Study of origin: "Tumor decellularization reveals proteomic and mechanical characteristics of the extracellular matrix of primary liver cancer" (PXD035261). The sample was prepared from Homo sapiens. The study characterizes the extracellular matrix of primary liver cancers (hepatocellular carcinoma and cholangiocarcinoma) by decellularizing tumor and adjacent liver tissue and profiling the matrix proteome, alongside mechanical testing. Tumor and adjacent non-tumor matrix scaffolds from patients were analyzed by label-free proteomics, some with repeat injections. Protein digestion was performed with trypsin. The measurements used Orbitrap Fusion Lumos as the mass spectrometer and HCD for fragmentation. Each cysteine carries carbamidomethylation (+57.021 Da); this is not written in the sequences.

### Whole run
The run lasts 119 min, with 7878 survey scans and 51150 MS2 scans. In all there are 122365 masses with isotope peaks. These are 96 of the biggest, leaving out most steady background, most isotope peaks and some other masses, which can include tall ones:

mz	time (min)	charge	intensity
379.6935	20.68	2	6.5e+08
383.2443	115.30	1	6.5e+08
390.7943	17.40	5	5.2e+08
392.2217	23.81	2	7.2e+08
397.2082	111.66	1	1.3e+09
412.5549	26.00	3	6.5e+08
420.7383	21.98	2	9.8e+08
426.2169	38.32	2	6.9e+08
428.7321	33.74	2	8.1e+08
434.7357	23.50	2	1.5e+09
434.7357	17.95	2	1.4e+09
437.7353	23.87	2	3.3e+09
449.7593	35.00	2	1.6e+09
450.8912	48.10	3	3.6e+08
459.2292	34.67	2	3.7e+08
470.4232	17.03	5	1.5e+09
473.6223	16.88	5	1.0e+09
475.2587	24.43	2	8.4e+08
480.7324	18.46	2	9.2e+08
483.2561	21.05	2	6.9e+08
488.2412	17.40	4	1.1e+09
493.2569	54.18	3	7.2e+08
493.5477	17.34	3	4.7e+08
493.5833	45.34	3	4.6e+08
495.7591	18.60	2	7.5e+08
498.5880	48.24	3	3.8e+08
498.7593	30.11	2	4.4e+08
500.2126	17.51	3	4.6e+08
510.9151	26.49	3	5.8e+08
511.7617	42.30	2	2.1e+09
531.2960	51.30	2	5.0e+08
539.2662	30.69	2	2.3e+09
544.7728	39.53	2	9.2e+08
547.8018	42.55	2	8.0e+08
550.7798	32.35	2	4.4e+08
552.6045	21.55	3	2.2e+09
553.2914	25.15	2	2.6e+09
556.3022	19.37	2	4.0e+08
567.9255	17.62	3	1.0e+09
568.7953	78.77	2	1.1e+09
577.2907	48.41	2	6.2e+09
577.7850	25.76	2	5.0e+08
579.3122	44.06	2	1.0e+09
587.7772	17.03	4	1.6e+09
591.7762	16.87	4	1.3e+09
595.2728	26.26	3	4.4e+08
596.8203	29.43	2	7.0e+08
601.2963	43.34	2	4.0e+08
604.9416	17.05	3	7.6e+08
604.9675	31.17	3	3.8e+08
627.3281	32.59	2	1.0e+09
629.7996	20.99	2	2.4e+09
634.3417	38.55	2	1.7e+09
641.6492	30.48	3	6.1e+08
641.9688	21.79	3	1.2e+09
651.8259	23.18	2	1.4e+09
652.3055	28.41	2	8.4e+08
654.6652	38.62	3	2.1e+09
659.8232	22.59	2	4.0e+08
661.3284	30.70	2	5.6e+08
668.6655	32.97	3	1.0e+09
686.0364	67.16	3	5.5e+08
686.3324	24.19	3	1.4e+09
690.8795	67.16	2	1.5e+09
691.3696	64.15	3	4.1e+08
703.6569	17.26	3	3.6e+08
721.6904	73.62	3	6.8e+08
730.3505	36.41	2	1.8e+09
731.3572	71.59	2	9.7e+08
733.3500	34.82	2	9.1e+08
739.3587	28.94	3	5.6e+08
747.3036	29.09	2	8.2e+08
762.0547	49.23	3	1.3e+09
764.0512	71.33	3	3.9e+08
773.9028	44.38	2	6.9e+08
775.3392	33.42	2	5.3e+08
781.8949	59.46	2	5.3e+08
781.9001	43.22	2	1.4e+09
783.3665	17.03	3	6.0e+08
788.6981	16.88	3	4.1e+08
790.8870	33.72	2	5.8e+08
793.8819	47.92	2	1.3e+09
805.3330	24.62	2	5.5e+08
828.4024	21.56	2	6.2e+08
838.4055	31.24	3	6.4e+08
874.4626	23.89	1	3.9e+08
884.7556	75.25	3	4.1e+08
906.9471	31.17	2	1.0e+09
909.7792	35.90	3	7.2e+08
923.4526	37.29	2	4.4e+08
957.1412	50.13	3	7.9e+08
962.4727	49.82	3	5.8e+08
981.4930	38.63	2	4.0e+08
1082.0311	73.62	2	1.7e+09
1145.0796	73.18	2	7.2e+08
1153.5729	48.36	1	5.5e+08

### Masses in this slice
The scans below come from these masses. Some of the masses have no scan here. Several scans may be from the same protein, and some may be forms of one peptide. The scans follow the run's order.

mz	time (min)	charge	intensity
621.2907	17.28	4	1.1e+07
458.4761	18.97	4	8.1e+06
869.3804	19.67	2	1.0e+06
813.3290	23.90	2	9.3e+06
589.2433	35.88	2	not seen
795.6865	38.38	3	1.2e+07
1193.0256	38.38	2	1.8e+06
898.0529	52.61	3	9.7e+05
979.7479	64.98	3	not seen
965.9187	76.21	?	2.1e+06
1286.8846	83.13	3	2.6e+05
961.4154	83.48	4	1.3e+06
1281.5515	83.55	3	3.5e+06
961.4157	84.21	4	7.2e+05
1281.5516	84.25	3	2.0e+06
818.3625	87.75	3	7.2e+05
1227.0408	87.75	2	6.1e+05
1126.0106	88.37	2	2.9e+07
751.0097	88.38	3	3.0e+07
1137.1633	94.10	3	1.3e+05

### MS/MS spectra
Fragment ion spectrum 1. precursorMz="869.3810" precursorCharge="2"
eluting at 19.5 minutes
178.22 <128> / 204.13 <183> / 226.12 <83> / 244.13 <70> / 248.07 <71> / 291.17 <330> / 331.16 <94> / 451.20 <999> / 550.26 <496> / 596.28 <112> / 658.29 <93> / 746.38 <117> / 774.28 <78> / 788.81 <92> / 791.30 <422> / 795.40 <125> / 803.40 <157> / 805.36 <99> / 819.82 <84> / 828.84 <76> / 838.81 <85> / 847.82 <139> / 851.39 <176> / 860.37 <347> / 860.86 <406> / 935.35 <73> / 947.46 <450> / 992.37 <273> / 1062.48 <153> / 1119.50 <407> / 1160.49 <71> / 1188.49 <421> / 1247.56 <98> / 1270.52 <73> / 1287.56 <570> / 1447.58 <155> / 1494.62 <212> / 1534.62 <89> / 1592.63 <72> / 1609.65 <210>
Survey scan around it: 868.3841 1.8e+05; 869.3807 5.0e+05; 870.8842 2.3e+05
Suggested sequence: KDSCQGDSGGPVVCSGK (confidence 0.99)
Protein: Serine protease 1 (PRSS1, P00760, Bos taurus), a common contaminant
Peak identities: 204.13 -> y2 +GK; 291.17 -> y3 +S; 451.20 -> y4 +C; 550.26 -> y5 +V; 746.38 -> y7 +PV; 803.40 -> y8 +G; 947.46 -> y10 +SG; 1062.48 -> y11 +D; 1119.50 -> y12 +G; 1247.56 -> y13 +Q; 1494.62 -> y15 +SC; 1609.65 -> y16 +D; 244.13 -> b2 +KD; 331.16 -> b3 +S; 791.30 -> b7; 935.35 -> b9 +SG; 992.37 -> b10 +G; 1188.49 -> b12 +PV; 1287.56 -> b13 +V; 1447.58 -> b14 +C; 1534.62 -> b15 +S; 1592.63 -> y16-NH3; 226.12 -> b2-H2O; 1270.52 -> b13-NH3; 1160.49 -> a12; 860.37 -> precursor-H2O²⁺; 860.86 -> precursor-NH3²⁺; 248.07 -> int(SC)

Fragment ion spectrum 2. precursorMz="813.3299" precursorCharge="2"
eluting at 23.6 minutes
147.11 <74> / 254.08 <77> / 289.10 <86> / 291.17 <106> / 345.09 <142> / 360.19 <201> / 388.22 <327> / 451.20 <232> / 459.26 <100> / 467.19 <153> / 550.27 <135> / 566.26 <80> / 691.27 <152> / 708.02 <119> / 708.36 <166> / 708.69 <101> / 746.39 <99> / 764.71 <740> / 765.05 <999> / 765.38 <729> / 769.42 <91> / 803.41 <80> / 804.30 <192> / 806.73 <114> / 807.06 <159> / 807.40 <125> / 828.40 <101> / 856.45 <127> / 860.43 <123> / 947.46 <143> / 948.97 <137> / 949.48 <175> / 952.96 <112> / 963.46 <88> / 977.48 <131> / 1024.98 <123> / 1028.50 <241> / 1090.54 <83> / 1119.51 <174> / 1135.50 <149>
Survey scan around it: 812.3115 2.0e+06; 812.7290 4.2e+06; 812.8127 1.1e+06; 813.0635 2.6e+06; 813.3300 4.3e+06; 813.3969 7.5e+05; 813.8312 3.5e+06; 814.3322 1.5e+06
Suggested sequence: unassigned

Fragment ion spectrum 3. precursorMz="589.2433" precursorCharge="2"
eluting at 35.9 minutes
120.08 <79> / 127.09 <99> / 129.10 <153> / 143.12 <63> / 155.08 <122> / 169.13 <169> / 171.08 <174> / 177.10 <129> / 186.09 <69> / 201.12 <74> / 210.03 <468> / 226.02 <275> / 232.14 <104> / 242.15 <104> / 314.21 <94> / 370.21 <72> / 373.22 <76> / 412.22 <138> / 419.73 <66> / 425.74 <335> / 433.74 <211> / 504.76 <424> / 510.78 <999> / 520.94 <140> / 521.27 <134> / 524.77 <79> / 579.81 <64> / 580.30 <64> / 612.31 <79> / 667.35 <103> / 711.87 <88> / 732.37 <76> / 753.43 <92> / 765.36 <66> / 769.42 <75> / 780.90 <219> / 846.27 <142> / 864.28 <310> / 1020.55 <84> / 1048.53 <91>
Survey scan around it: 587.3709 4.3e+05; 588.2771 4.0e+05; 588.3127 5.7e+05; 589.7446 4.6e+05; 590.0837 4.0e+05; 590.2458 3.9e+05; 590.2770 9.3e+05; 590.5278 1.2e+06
Suggested sequence: DSCQGDSGGPVV (confidence 0.60)
Protein: Serine protease 1 (PRSS1, P00760, Bos taurus) (or a close relative), a common contaminant, if the peptide is right
Peak identities: 314.21 -> y3 +PVV; 864.28 -> b9; 846.27 -> b9-H2O

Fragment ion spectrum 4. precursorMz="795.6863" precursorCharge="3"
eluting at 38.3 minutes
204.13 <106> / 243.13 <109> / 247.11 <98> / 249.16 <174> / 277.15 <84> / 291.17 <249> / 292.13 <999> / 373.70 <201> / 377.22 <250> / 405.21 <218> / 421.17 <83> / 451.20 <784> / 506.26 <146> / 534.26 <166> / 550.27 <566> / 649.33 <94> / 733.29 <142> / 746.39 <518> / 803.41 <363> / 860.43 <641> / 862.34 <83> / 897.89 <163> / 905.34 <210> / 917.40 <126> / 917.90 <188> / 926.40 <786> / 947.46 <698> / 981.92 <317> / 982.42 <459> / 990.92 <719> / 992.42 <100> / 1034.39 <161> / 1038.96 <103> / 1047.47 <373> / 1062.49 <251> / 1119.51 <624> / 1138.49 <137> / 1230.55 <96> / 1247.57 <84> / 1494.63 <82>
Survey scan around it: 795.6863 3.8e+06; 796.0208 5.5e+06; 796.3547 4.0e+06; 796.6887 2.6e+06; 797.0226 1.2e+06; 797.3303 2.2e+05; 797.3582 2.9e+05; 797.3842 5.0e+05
Compared with scan 1, the neutral mass is about 647.29 Da heavier. Shared peaks include that scan's y5, y7, y8, y10, y11, y12, y13 and y15.
Suggested sequence: AGYLEGGKDSCQGDSGGPVVCSGK (confidence 0.99)
Protein: Serine protease 1 (PRSS1, P00760, Bos taurus), a common contaminant
Peak identities: 204.13 -> y2 +GK; 291.17 -> y3 +S; 451.20 -> y4 +C; 550.27 -> y5 +V; 649.33 -> y6 +V; 746.39 -> y7 +P; 373.70 -> y7²⁺; 803.41 -> y8 +G; 860.43 -> y9 +G; 947.46 -> y10 +S; 1062.49 -> y11 +D; 1119.51 -> y12 +G; 1247.57 -> y13 +Q; 1494.63 -> y15 +SC; 897.89 -> y18²⁺ +GKD; 926.40 -> y19²⁺ +G; 990.92 -> y20²⁺ +E; 1047.47 -> y21²⁺ +L; 292.13 -> b3 +AGY; 405.21 -> b4 +L; 534.26 -> b5 +E; 1138.49 -> b11; 1230.55 -> y13-NH3; 917.40 -> y19-H2O²⁺; 917.90 -> y19-NH3²⁺; 981.92 -> y20-H2O²⁺; 982.42 -> y20-NH3²⁺; 377.22 -> a4; 506.26 -> a5; 243.13 -> int(LE); 249.16 -> int(YL-CO); 277.15 -> int(YL)

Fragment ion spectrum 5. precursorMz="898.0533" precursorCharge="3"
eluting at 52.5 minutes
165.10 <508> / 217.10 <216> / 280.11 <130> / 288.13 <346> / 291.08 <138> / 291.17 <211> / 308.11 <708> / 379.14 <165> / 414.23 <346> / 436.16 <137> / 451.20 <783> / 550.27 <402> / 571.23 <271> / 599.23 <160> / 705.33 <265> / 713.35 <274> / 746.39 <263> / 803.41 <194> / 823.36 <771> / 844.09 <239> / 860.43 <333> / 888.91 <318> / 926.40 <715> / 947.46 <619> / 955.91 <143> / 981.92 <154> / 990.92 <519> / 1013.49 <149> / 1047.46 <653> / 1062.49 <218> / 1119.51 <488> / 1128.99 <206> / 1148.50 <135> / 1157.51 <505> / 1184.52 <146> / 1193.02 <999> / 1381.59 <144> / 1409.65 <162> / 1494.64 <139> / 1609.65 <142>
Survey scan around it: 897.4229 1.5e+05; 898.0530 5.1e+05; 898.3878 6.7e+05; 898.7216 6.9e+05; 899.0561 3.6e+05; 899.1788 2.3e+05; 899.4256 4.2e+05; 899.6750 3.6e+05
Compared with scan 4, the neutral mass is about 307.10 Da heavier. Recurring here: scan 4's y9, y10, y11, y12, y15, y19²⁺, y20²⁺ and y21²⁺. Shifted by that mass: that scan's b3 to 599.23 (b5 here).
Suggested sequence: FCAGYLEGGKDSCQGDSGGPVVCSGK (confidence 0.99)
Protein: Serine protease 1 (PRSS1, P00760, Bos taurus), a common contaminant
Peak identities: 291.17 -> y3 +SGK; 451.20 -> y4 +C; 550.27 -> y5 +V; 746.39 -> y7 +PV; 803.41 -> y8 +G; 860.43 -> y9 +G; 947.46 -> y10 +S; 1062.49 -> y11 +D; 1119.51 -> y12 +G; 1494.64 -> y15 +SCQ; 1609.65 -> y16 +D; 926.40 -> y19²⁺ +GGK; 990.92 -> y20²⁺ +E; 1047.46 -> y21²⁺ +L; 1128.99 -> y22²⁺ +Y; 1157.51 -> y23²⁺ +G; 1193.02 -> y24²⁺ +A; 308.11 -> b2 +FC; 379.14 -> b3 +A; 436.16 -> b4 +G; 599.23 -> b5 +Y; 217.10 -> y4-H2O²⁺; 981.92 -> y20-H2O²⁺; 1148.50 -> y23-H2O²⁺; 1184.52 -> y24-NH3²⁺; 280.11 -> a2; 571.23 -> a5

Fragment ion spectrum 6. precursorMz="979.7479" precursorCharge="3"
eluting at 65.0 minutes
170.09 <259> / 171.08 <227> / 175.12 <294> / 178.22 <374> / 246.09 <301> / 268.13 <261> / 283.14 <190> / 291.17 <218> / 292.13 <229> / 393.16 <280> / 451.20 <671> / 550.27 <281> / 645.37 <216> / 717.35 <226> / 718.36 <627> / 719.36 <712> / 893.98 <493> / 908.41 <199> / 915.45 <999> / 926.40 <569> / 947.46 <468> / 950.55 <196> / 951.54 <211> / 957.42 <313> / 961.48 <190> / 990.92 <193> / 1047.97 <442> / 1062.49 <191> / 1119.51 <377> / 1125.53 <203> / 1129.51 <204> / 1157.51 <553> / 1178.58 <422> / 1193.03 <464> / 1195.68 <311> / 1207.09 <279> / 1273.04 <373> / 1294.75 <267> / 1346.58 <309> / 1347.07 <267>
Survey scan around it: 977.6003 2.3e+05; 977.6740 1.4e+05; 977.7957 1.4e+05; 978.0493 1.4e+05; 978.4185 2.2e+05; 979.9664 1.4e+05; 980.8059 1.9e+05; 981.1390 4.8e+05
Compared with scan 5, the neutral mass is about 245.08 Da heavier. The peaks in common include that scan's y5, y10, y11, y12, y19²⁺, y20²⁺, y23²⁺ and y24²⁺.
Suggested sequence: NMFCAGYLEGGKDSCQGDSGGPVVCSGK (confidence 0.90)
Protein: Serine protease 1 (PRSS1, P00760, Bos taurus), a common contaminant
Peak identities: 291.17 -> y3 +SGK; 451.20 -> y4 +C; 550.27 -> y5 +V; 947.46 -> y10; 1062.49 -> y11 +D; 1119.51 -> y12 +G; 926.40 -> y19²⁺; 990.92 -> y20²⁺ +E; 1157.51 -> y23²⁺ +GYL; 1193.03 -> y24²⁺ +A; 1273.04 -> y25²⁺ +C; 1346.58 -> y26²⁺ +F; 246.09 -> b2 +NM; 393.16 -> b3 +F; 292.13 -> int(AGY)

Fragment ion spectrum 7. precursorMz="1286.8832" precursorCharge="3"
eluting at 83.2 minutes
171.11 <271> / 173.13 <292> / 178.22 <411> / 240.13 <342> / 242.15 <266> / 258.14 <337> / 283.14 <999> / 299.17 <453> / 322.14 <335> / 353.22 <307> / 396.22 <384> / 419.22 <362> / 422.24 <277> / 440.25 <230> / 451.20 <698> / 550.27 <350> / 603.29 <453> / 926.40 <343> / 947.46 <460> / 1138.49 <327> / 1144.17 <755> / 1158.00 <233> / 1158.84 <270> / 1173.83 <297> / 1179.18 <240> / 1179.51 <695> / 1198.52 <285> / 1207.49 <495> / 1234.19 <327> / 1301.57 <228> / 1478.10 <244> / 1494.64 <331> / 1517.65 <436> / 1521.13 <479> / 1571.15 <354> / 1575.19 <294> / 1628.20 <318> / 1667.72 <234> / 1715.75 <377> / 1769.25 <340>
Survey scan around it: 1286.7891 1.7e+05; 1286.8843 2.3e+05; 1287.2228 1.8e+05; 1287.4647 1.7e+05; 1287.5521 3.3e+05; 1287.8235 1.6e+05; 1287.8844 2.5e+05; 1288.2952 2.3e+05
Suggested sequence: SAYPGQITSN(deam)M(ox)FCAGYLEGGKDSCQGDSGGPVVCSGK (confidence 0.40); or SAYPGQ(deam)ITSNM(ox)FCAGYLEGGKDSCQGDSGGPVVCSGK (confidence 0.05)
The fragments leave the site open.
Protein: Serine protease 1 (PRSS1, P00760, Bos taurus), a common contaminant, if the peptide is right
Peak identities under the best match: 451.20 -> y4; 550.27 -> y5 +V; 947.46 -> y10; 1494.64 -> y15; 926.40 -> y19²⁺; 1521.13 -> y29²⁺; 1628.20 -> y31²⁺ +IT; 1769.25 -> y34²⁺ +PGQ; 1234.19 -> y35³⁺ +Y; 322.14 -> b3 +SAY; 283.14 -> int(PGQ); 299.17 -> int(GQI); 353.22 -> int(GPVV); 396.22 -> int(PGQI)

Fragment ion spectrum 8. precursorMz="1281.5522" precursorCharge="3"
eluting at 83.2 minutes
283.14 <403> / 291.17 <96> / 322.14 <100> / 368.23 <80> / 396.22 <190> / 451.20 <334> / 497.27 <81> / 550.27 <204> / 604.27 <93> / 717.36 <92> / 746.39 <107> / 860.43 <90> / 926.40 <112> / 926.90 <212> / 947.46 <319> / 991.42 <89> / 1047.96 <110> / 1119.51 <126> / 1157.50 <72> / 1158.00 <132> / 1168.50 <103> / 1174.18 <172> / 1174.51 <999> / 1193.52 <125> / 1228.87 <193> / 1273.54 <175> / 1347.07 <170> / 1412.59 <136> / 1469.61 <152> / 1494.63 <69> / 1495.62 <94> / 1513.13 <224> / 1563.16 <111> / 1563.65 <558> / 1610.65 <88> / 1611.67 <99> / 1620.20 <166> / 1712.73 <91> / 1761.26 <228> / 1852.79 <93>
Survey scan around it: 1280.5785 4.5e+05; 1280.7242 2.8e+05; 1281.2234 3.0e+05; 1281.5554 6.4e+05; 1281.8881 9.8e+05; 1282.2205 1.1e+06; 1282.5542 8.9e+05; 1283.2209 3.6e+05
Relative to scan 6, this peptide measures about 905.41 Da heavier. Shared peaks include scan 6's y3, y4, y5, y10 and y12.
Suggested sequence: SAYPGQITSNMFCAGYLEGGKDSCQ(deam)GDSGGPVVCSGK (confidence 0.95)
Protein: Serine protease 1 (PRSS1, P00760, Bos taurus), a common contaminant
Peak identities: 291.17 -> y3 +SGK; 451.20 -> y4 +C; 550.27 -> y5 +V; 746.39 -> y7 +PV; 860.43 -> y9 +GG; 947.46 -> y10 +S; 1119.51 -> y12 +GD; 1495.62 -> y15 +SCQ(deam); 1610.65 -> y16 +D; 1852.79 -> y19 +GGK; 926.90 -> y19²⁺; 991.42 -> y20²⁺ +E; 1047.96 -> y21²⁺ +L; 1158.00 -> y23²⁺ +GY; 1193.52 -> y24²⁺ +A; 1273.54 -> y25²⁺ +C; 1347.07 -> y26²⁺ +F; 1412.59 -> y27²⁺ +M; 1469.61 -> y28²⁺ +N; 1513.13 -> y29²⁺ +S; 1563.65 -> y30²⁺ +T; 1620.20 -> y31²⁺ +I; 1712.73 -> y33²⁺ +GQ; 1761.26 -> y34²⁺ +P; 1228.87 -> y35³⁺ +Y; 322.14 -> b3 +SAY; 604.27 -> b6 +PGQ; 717.36 -> b7 +I; 1174.51 -> b22²⁺; 1611.67 -> y31-NH3²⁺; 283.14 -> int(PGQ); 396.22 -> int(PGQI); 497.27 -> int(PGQIT)

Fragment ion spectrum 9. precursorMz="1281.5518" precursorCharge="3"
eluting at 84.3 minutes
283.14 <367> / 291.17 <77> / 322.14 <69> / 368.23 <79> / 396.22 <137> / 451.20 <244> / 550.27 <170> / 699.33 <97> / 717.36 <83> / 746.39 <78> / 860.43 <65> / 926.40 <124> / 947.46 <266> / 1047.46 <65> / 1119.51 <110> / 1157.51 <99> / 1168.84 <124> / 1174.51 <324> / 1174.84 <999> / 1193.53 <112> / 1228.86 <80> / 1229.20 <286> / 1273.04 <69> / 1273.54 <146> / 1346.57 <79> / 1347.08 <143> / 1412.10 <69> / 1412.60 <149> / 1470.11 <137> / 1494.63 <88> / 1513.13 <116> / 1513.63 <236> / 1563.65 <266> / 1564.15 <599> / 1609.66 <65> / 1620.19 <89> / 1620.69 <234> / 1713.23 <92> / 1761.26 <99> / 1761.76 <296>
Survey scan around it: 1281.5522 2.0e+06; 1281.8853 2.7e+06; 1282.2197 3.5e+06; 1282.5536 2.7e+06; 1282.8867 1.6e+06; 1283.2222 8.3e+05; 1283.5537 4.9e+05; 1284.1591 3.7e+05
Same precursor as scan 8. A modification may sit on another residue here, which would move the fragments between the two sites. The peaks in common include scan 8's y9, y10, y12, y29²⁺, y30²⁺, y31²⁺, y34²⁺ and y35³⁺.
Suggested sequence: SAYPGQITSN(deam)MFCAGYLEGGKDSCQGDSGGPVVCSGK (confidence 0.95)
Protein: Serine protease 1 (PRSS1, P00760, Bos taurus), a common contaminant
Peak identities: 291.17 -> y3 +SGK; 451.20 -> y4 +C; 550.27 -> y5 +V; 746.39 -> y7 +PV; 860.43 -> y9 +GG; 947.46 -> y10 +S; 1119.51 -> y12 +GD; 1494.63 -> y15 +SCQ; 1609.66 -> y16 +D; 926.40 -> y19²⁺ +GGK; 1047.46 -> y21²⁺ +LE; 1157.51 -> y23²⁺ +GY; 1273.04 -> y25²⁺ +CA; 1346.57 -> y26²⁺ +F; 1412.10 -> y27²⁺ +M; 1513.13 -> y29²⁺ +SN(deam); 1563.65 -> y30²⁺ +T; 1620.19 -> y31²⁺ +I; 1761.26 -> y34²⁺ +PGQ; 1174.51 -> y34³⁺; 1228.86 -> y35³⁺ +Y; 322.14 -> b3 +SAY; 717.36 -> b7; 283.14 -> int(PGQ); 396.22 -> int(PGQI); 1174.84 -> y34³⁺ 13C; 1229.20 -> y35³⁺ 13C; 1273.54 -> y25²⁺ 13C; 1347.08 -> y26²⁺ 13C; 1412.60 -> y27²⁺ 13C; 1513.63 -> y29²⁺ 13C; 1564.15 -> y30²⁺ 13C; 1620.69 -> y31²⁺ 13C; 1761.76 -> y34²⁺ 13C

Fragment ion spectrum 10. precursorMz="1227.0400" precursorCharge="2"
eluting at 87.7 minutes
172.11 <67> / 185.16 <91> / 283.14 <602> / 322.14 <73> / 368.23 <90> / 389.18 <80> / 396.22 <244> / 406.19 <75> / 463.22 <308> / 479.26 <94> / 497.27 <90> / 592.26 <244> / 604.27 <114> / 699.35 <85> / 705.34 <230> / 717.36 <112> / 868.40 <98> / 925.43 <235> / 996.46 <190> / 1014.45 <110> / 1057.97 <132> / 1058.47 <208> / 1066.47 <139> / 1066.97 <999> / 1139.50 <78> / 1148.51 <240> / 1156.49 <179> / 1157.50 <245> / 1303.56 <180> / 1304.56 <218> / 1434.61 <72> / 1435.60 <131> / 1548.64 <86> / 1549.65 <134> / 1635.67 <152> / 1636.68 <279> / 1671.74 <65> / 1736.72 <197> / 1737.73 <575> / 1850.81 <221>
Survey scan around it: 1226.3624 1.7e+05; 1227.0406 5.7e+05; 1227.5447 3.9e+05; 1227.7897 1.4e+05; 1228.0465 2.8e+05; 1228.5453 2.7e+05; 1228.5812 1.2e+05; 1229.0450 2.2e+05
Compared with scan 9, the neutral mass is about 1389.57 Da lighter. Recurring here: that scan's b3 and b7. Moved by the same mass, divided by the ion's charge: scan 9's y34²⁺ to 1066.47 (y20²⁺ here).
Suggested sequence: SAYPGQITSNMFCAGYLEGGKDS (confidence 0.99)
Protein: Serine protease 1 (PRSS1, P00760, Bos taurus), a common contaminant
Peak identities: 406.19 -> y4; 463.22 -> y5 +G; 592.26 -> y6 +E; 705.34 -> y7 +L; 868.40 -> y8 +Y; 925.43 -> y9 +G; 996.46 -> y10 +A; 1156.49 -> y11 +C; 1303.56 -> y12 +F; 1434.61 -> y13 +M; 1548.64 -> y14 +N; 1635.67 -> y15 +S; 1736.72 -> y16 +T; 1066.47 -> y20²⁺; 322.14 -> b3 +SAY; 604.27 -> b6 +PGQ; 717.36 -> b7 +I; 1057.97 -> y20-NH3²⁺; 1139.50 -> y21-NH3²⁺; 699.35 -> b7-H2O; 283.14 -> int(PGQ); 389.18 -> int(AYPG); 396.22 -> int(PGQI); 497.27 -> int(PGQIT); 1058.47 -> y20-NH3²⁺ 13C; 1157.50 -> y11 13C; 1304.56 -> y12 13C; 1549.65 -> y14 13C; 1636.68 -> y15 13C

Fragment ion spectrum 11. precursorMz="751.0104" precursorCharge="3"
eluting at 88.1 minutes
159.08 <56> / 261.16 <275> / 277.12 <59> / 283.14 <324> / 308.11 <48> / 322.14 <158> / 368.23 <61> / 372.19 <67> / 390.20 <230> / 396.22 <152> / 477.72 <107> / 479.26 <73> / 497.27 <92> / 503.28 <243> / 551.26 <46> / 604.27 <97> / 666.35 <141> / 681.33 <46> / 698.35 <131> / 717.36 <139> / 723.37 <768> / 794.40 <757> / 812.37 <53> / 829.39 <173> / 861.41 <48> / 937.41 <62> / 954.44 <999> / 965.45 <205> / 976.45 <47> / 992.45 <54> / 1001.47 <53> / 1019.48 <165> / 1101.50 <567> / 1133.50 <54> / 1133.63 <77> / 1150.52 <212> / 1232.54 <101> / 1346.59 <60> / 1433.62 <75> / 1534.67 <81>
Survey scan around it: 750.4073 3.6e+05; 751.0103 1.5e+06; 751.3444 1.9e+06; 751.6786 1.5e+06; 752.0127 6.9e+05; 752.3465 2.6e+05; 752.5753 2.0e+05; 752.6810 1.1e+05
Against scan 10, the neutral mass is about 202.06 Da lighter. Recurring here: that scan's b3, b6 and b7. Shifted by that mass: scan 10's y5 to 261.16 (y3 here), y6 to 390.20 (y4 here), y7 to 503.28 (y5 here), y8 to 666.35 (y6 here), y9 to 723.37 (y7 here).
Suggested sequence: SAYPGQITSNMFCAGYLEGGK (confidence 0.99)
Protein: Serine protease 1 (PRSS1, P00760, Bos taurus), a common contaminant
Peak identities: 261.16 -> y3 +GGK; 390.20 -> y4 +E; 503.28 -> y5 +L; 666.35 -> y6 +Y; 723.37 -> y7 +G; 794.40 -> y8 +A; 954.44 -> y9 +C; 477.72 -> y9²⁺; 1101.50 -> y10 +F; 551.26 -> y10²⁺; 1232.54 -> y11 +M; 1346.59 -> y12 +N; 1433.62 -> y13 +S; 1534.67 -> y14 +T; 965.45 -> y18²⁺; 159.08 -> b2 +SA; 322.14 -> b3 +Y; 604.27 -> b6 +PGQ; 717.36 -> b7 +I; 1019.48 -> b10 +TSN; 1150.52 -> b11 +M; 372.19 -> y4-H2O; 937.41 -> y9-NH3; 1001.47 -> b10-H2O; 1133.50 -> b11-NH3; 283.14 -> int(PGQ); 308.11 -> int(FC); 396.22 -> int(PGQI); 497.27 -> int(PGQIT)

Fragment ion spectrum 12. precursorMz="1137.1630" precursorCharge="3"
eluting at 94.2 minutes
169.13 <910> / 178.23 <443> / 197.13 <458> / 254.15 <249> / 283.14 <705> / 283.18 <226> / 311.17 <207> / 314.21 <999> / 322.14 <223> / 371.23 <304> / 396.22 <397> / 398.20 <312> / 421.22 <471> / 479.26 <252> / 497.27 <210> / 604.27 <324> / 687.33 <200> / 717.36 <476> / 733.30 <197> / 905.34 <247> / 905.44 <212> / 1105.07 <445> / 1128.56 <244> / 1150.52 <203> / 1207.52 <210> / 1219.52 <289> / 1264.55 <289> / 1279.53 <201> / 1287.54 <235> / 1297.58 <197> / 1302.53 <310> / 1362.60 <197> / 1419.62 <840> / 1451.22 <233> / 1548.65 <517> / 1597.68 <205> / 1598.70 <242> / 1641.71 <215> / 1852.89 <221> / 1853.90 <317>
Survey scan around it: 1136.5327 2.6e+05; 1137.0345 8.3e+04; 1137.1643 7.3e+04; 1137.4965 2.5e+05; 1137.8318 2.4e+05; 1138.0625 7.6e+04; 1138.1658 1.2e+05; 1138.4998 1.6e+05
Relative to scan 10, this peptide measures about 956.40 Da heavier. The peaks in common include scan 10's b3, b6 and b7. Moved by the same mass: scan 10's y4 to 1362.60 (y14 here), y5 to 1419.62 (y15 here), y6 to 1548.65 (y16 here).
Suggested sequence: SAYPGQITSNMFCAGYLEGGKDSCQGDSGGPVV (confidence 0.90)
Protein: Serine protease 1 (PRSS1, P00760, Bos taurus), a common contaminant
Peak identities: 314.21 -> y3 +PVV; 371.23 -> y4 +G; 687.33 -> y8; 1362.60 -> y14; 1419.62 -> y15 +G; 1548.65 -> y16 +E; 322.14 -> b3 +SAY; 604.27 -> b6 +PGQ; 717.36 -> b7 +I; 905.44 -> b9 +TS; 1150.52 -> b11 +NM; 1297.58 -> b12 +F; 497.27 -> y6-H2O; 254.15 -> int(GPV); 283.14 -> int(PGQ); 311.17 -> int(GGPV); 396.22 -> int(PGQI)

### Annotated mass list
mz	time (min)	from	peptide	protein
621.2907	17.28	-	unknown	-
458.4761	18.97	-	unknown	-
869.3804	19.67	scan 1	KDSCQGDSGGPVVCSGK	PRSS1 of Bos taurus, a contaminant
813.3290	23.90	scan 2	unknown	-
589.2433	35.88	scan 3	DSCQGDSGGPVV (uncertain)	PRSS1 of Bos taurus (or a close relative), a contaminant, if the peptide is right
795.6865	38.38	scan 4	AGYLEGGKDSCQGDSGGPVVCSGK	PRSS1 of Bos taurus, a contaminant
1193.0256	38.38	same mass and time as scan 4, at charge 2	AGYLEGGKDSCQGDSGGPVVCSGK	PRSS1 of Bos taurus, a contaminant
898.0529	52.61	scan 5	FCAGYLEGGKDSCQGDSGGPVVCSGK	PRSS1 of Bos taurus, a contaminant
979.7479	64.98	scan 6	NMFCAGYLEGGKDSCQGDSGGPVVCSGK	PRSS1 of Bos taurus, a contaminant
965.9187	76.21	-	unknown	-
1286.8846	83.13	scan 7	SAYPGQITSN(deam)M(ox)FCAGYLEGGKDSCQGDSGGPVVCSGK (only a guess)	PRSS1 of Bos taurus, a contaminant, if the peptide is right
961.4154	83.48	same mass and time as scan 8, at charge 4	SAYPGQITSNMFCAGYLEGGKDSCQ(deam)GDSGGPVVCSGK	PRSS1 of Bos taurus, a contaminant
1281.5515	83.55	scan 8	SAYPGQITSNMFCAGYLEGGKDSCQ(deam)GDSGGPVVCSGK	PRSS1 of Bos taurus, a contaminant
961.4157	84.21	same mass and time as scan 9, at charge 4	SAYPGQITSN(deam)MFCAGYLEGGKDSCQGDSGGPVVCSGK	PRSS1 of Bos taurus, a contaminant
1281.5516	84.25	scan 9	SAYPGQITSN(deam)MFCAGYLEGGKDSCQGDSGGPVVCSGK	PRSS1 of Bos taurus, a contaminant
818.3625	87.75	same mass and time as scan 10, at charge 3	SAYPGQITSNMFCAGYLEGGKDS	PRSS1 of Bos taurus, a contaminant
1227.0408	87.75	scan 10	SAYPGQITSNMFCAGYLEGGKDS	PRSS1 of Bos taurus, a contaminant
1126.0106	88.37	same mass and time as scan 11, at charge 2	SAYPGQITSNMFCAGYLEGGK	PRSS1 of Bos taurus, a contaminant
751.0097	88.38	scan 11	SAYPGQITSNMFCAGYLEGGK	PRSS1 of Bos taurus, a contaminant
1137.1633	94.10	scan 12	SAYPGQITSNMFCAGYLEGGKDSCQGDSGGPVV	PRSS1 of Bos taurus, a contaminant

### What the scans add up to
- Scans 1, 4, 5, 6, 8, 9, 10, 11 and 12: 8 peptides of Serine protease 1 (PRSS1, P00760, Bos taurus), a common contaminant. These scans cover residues 173-209 of its 246 residues. Scans 3 and 7 may belong here too.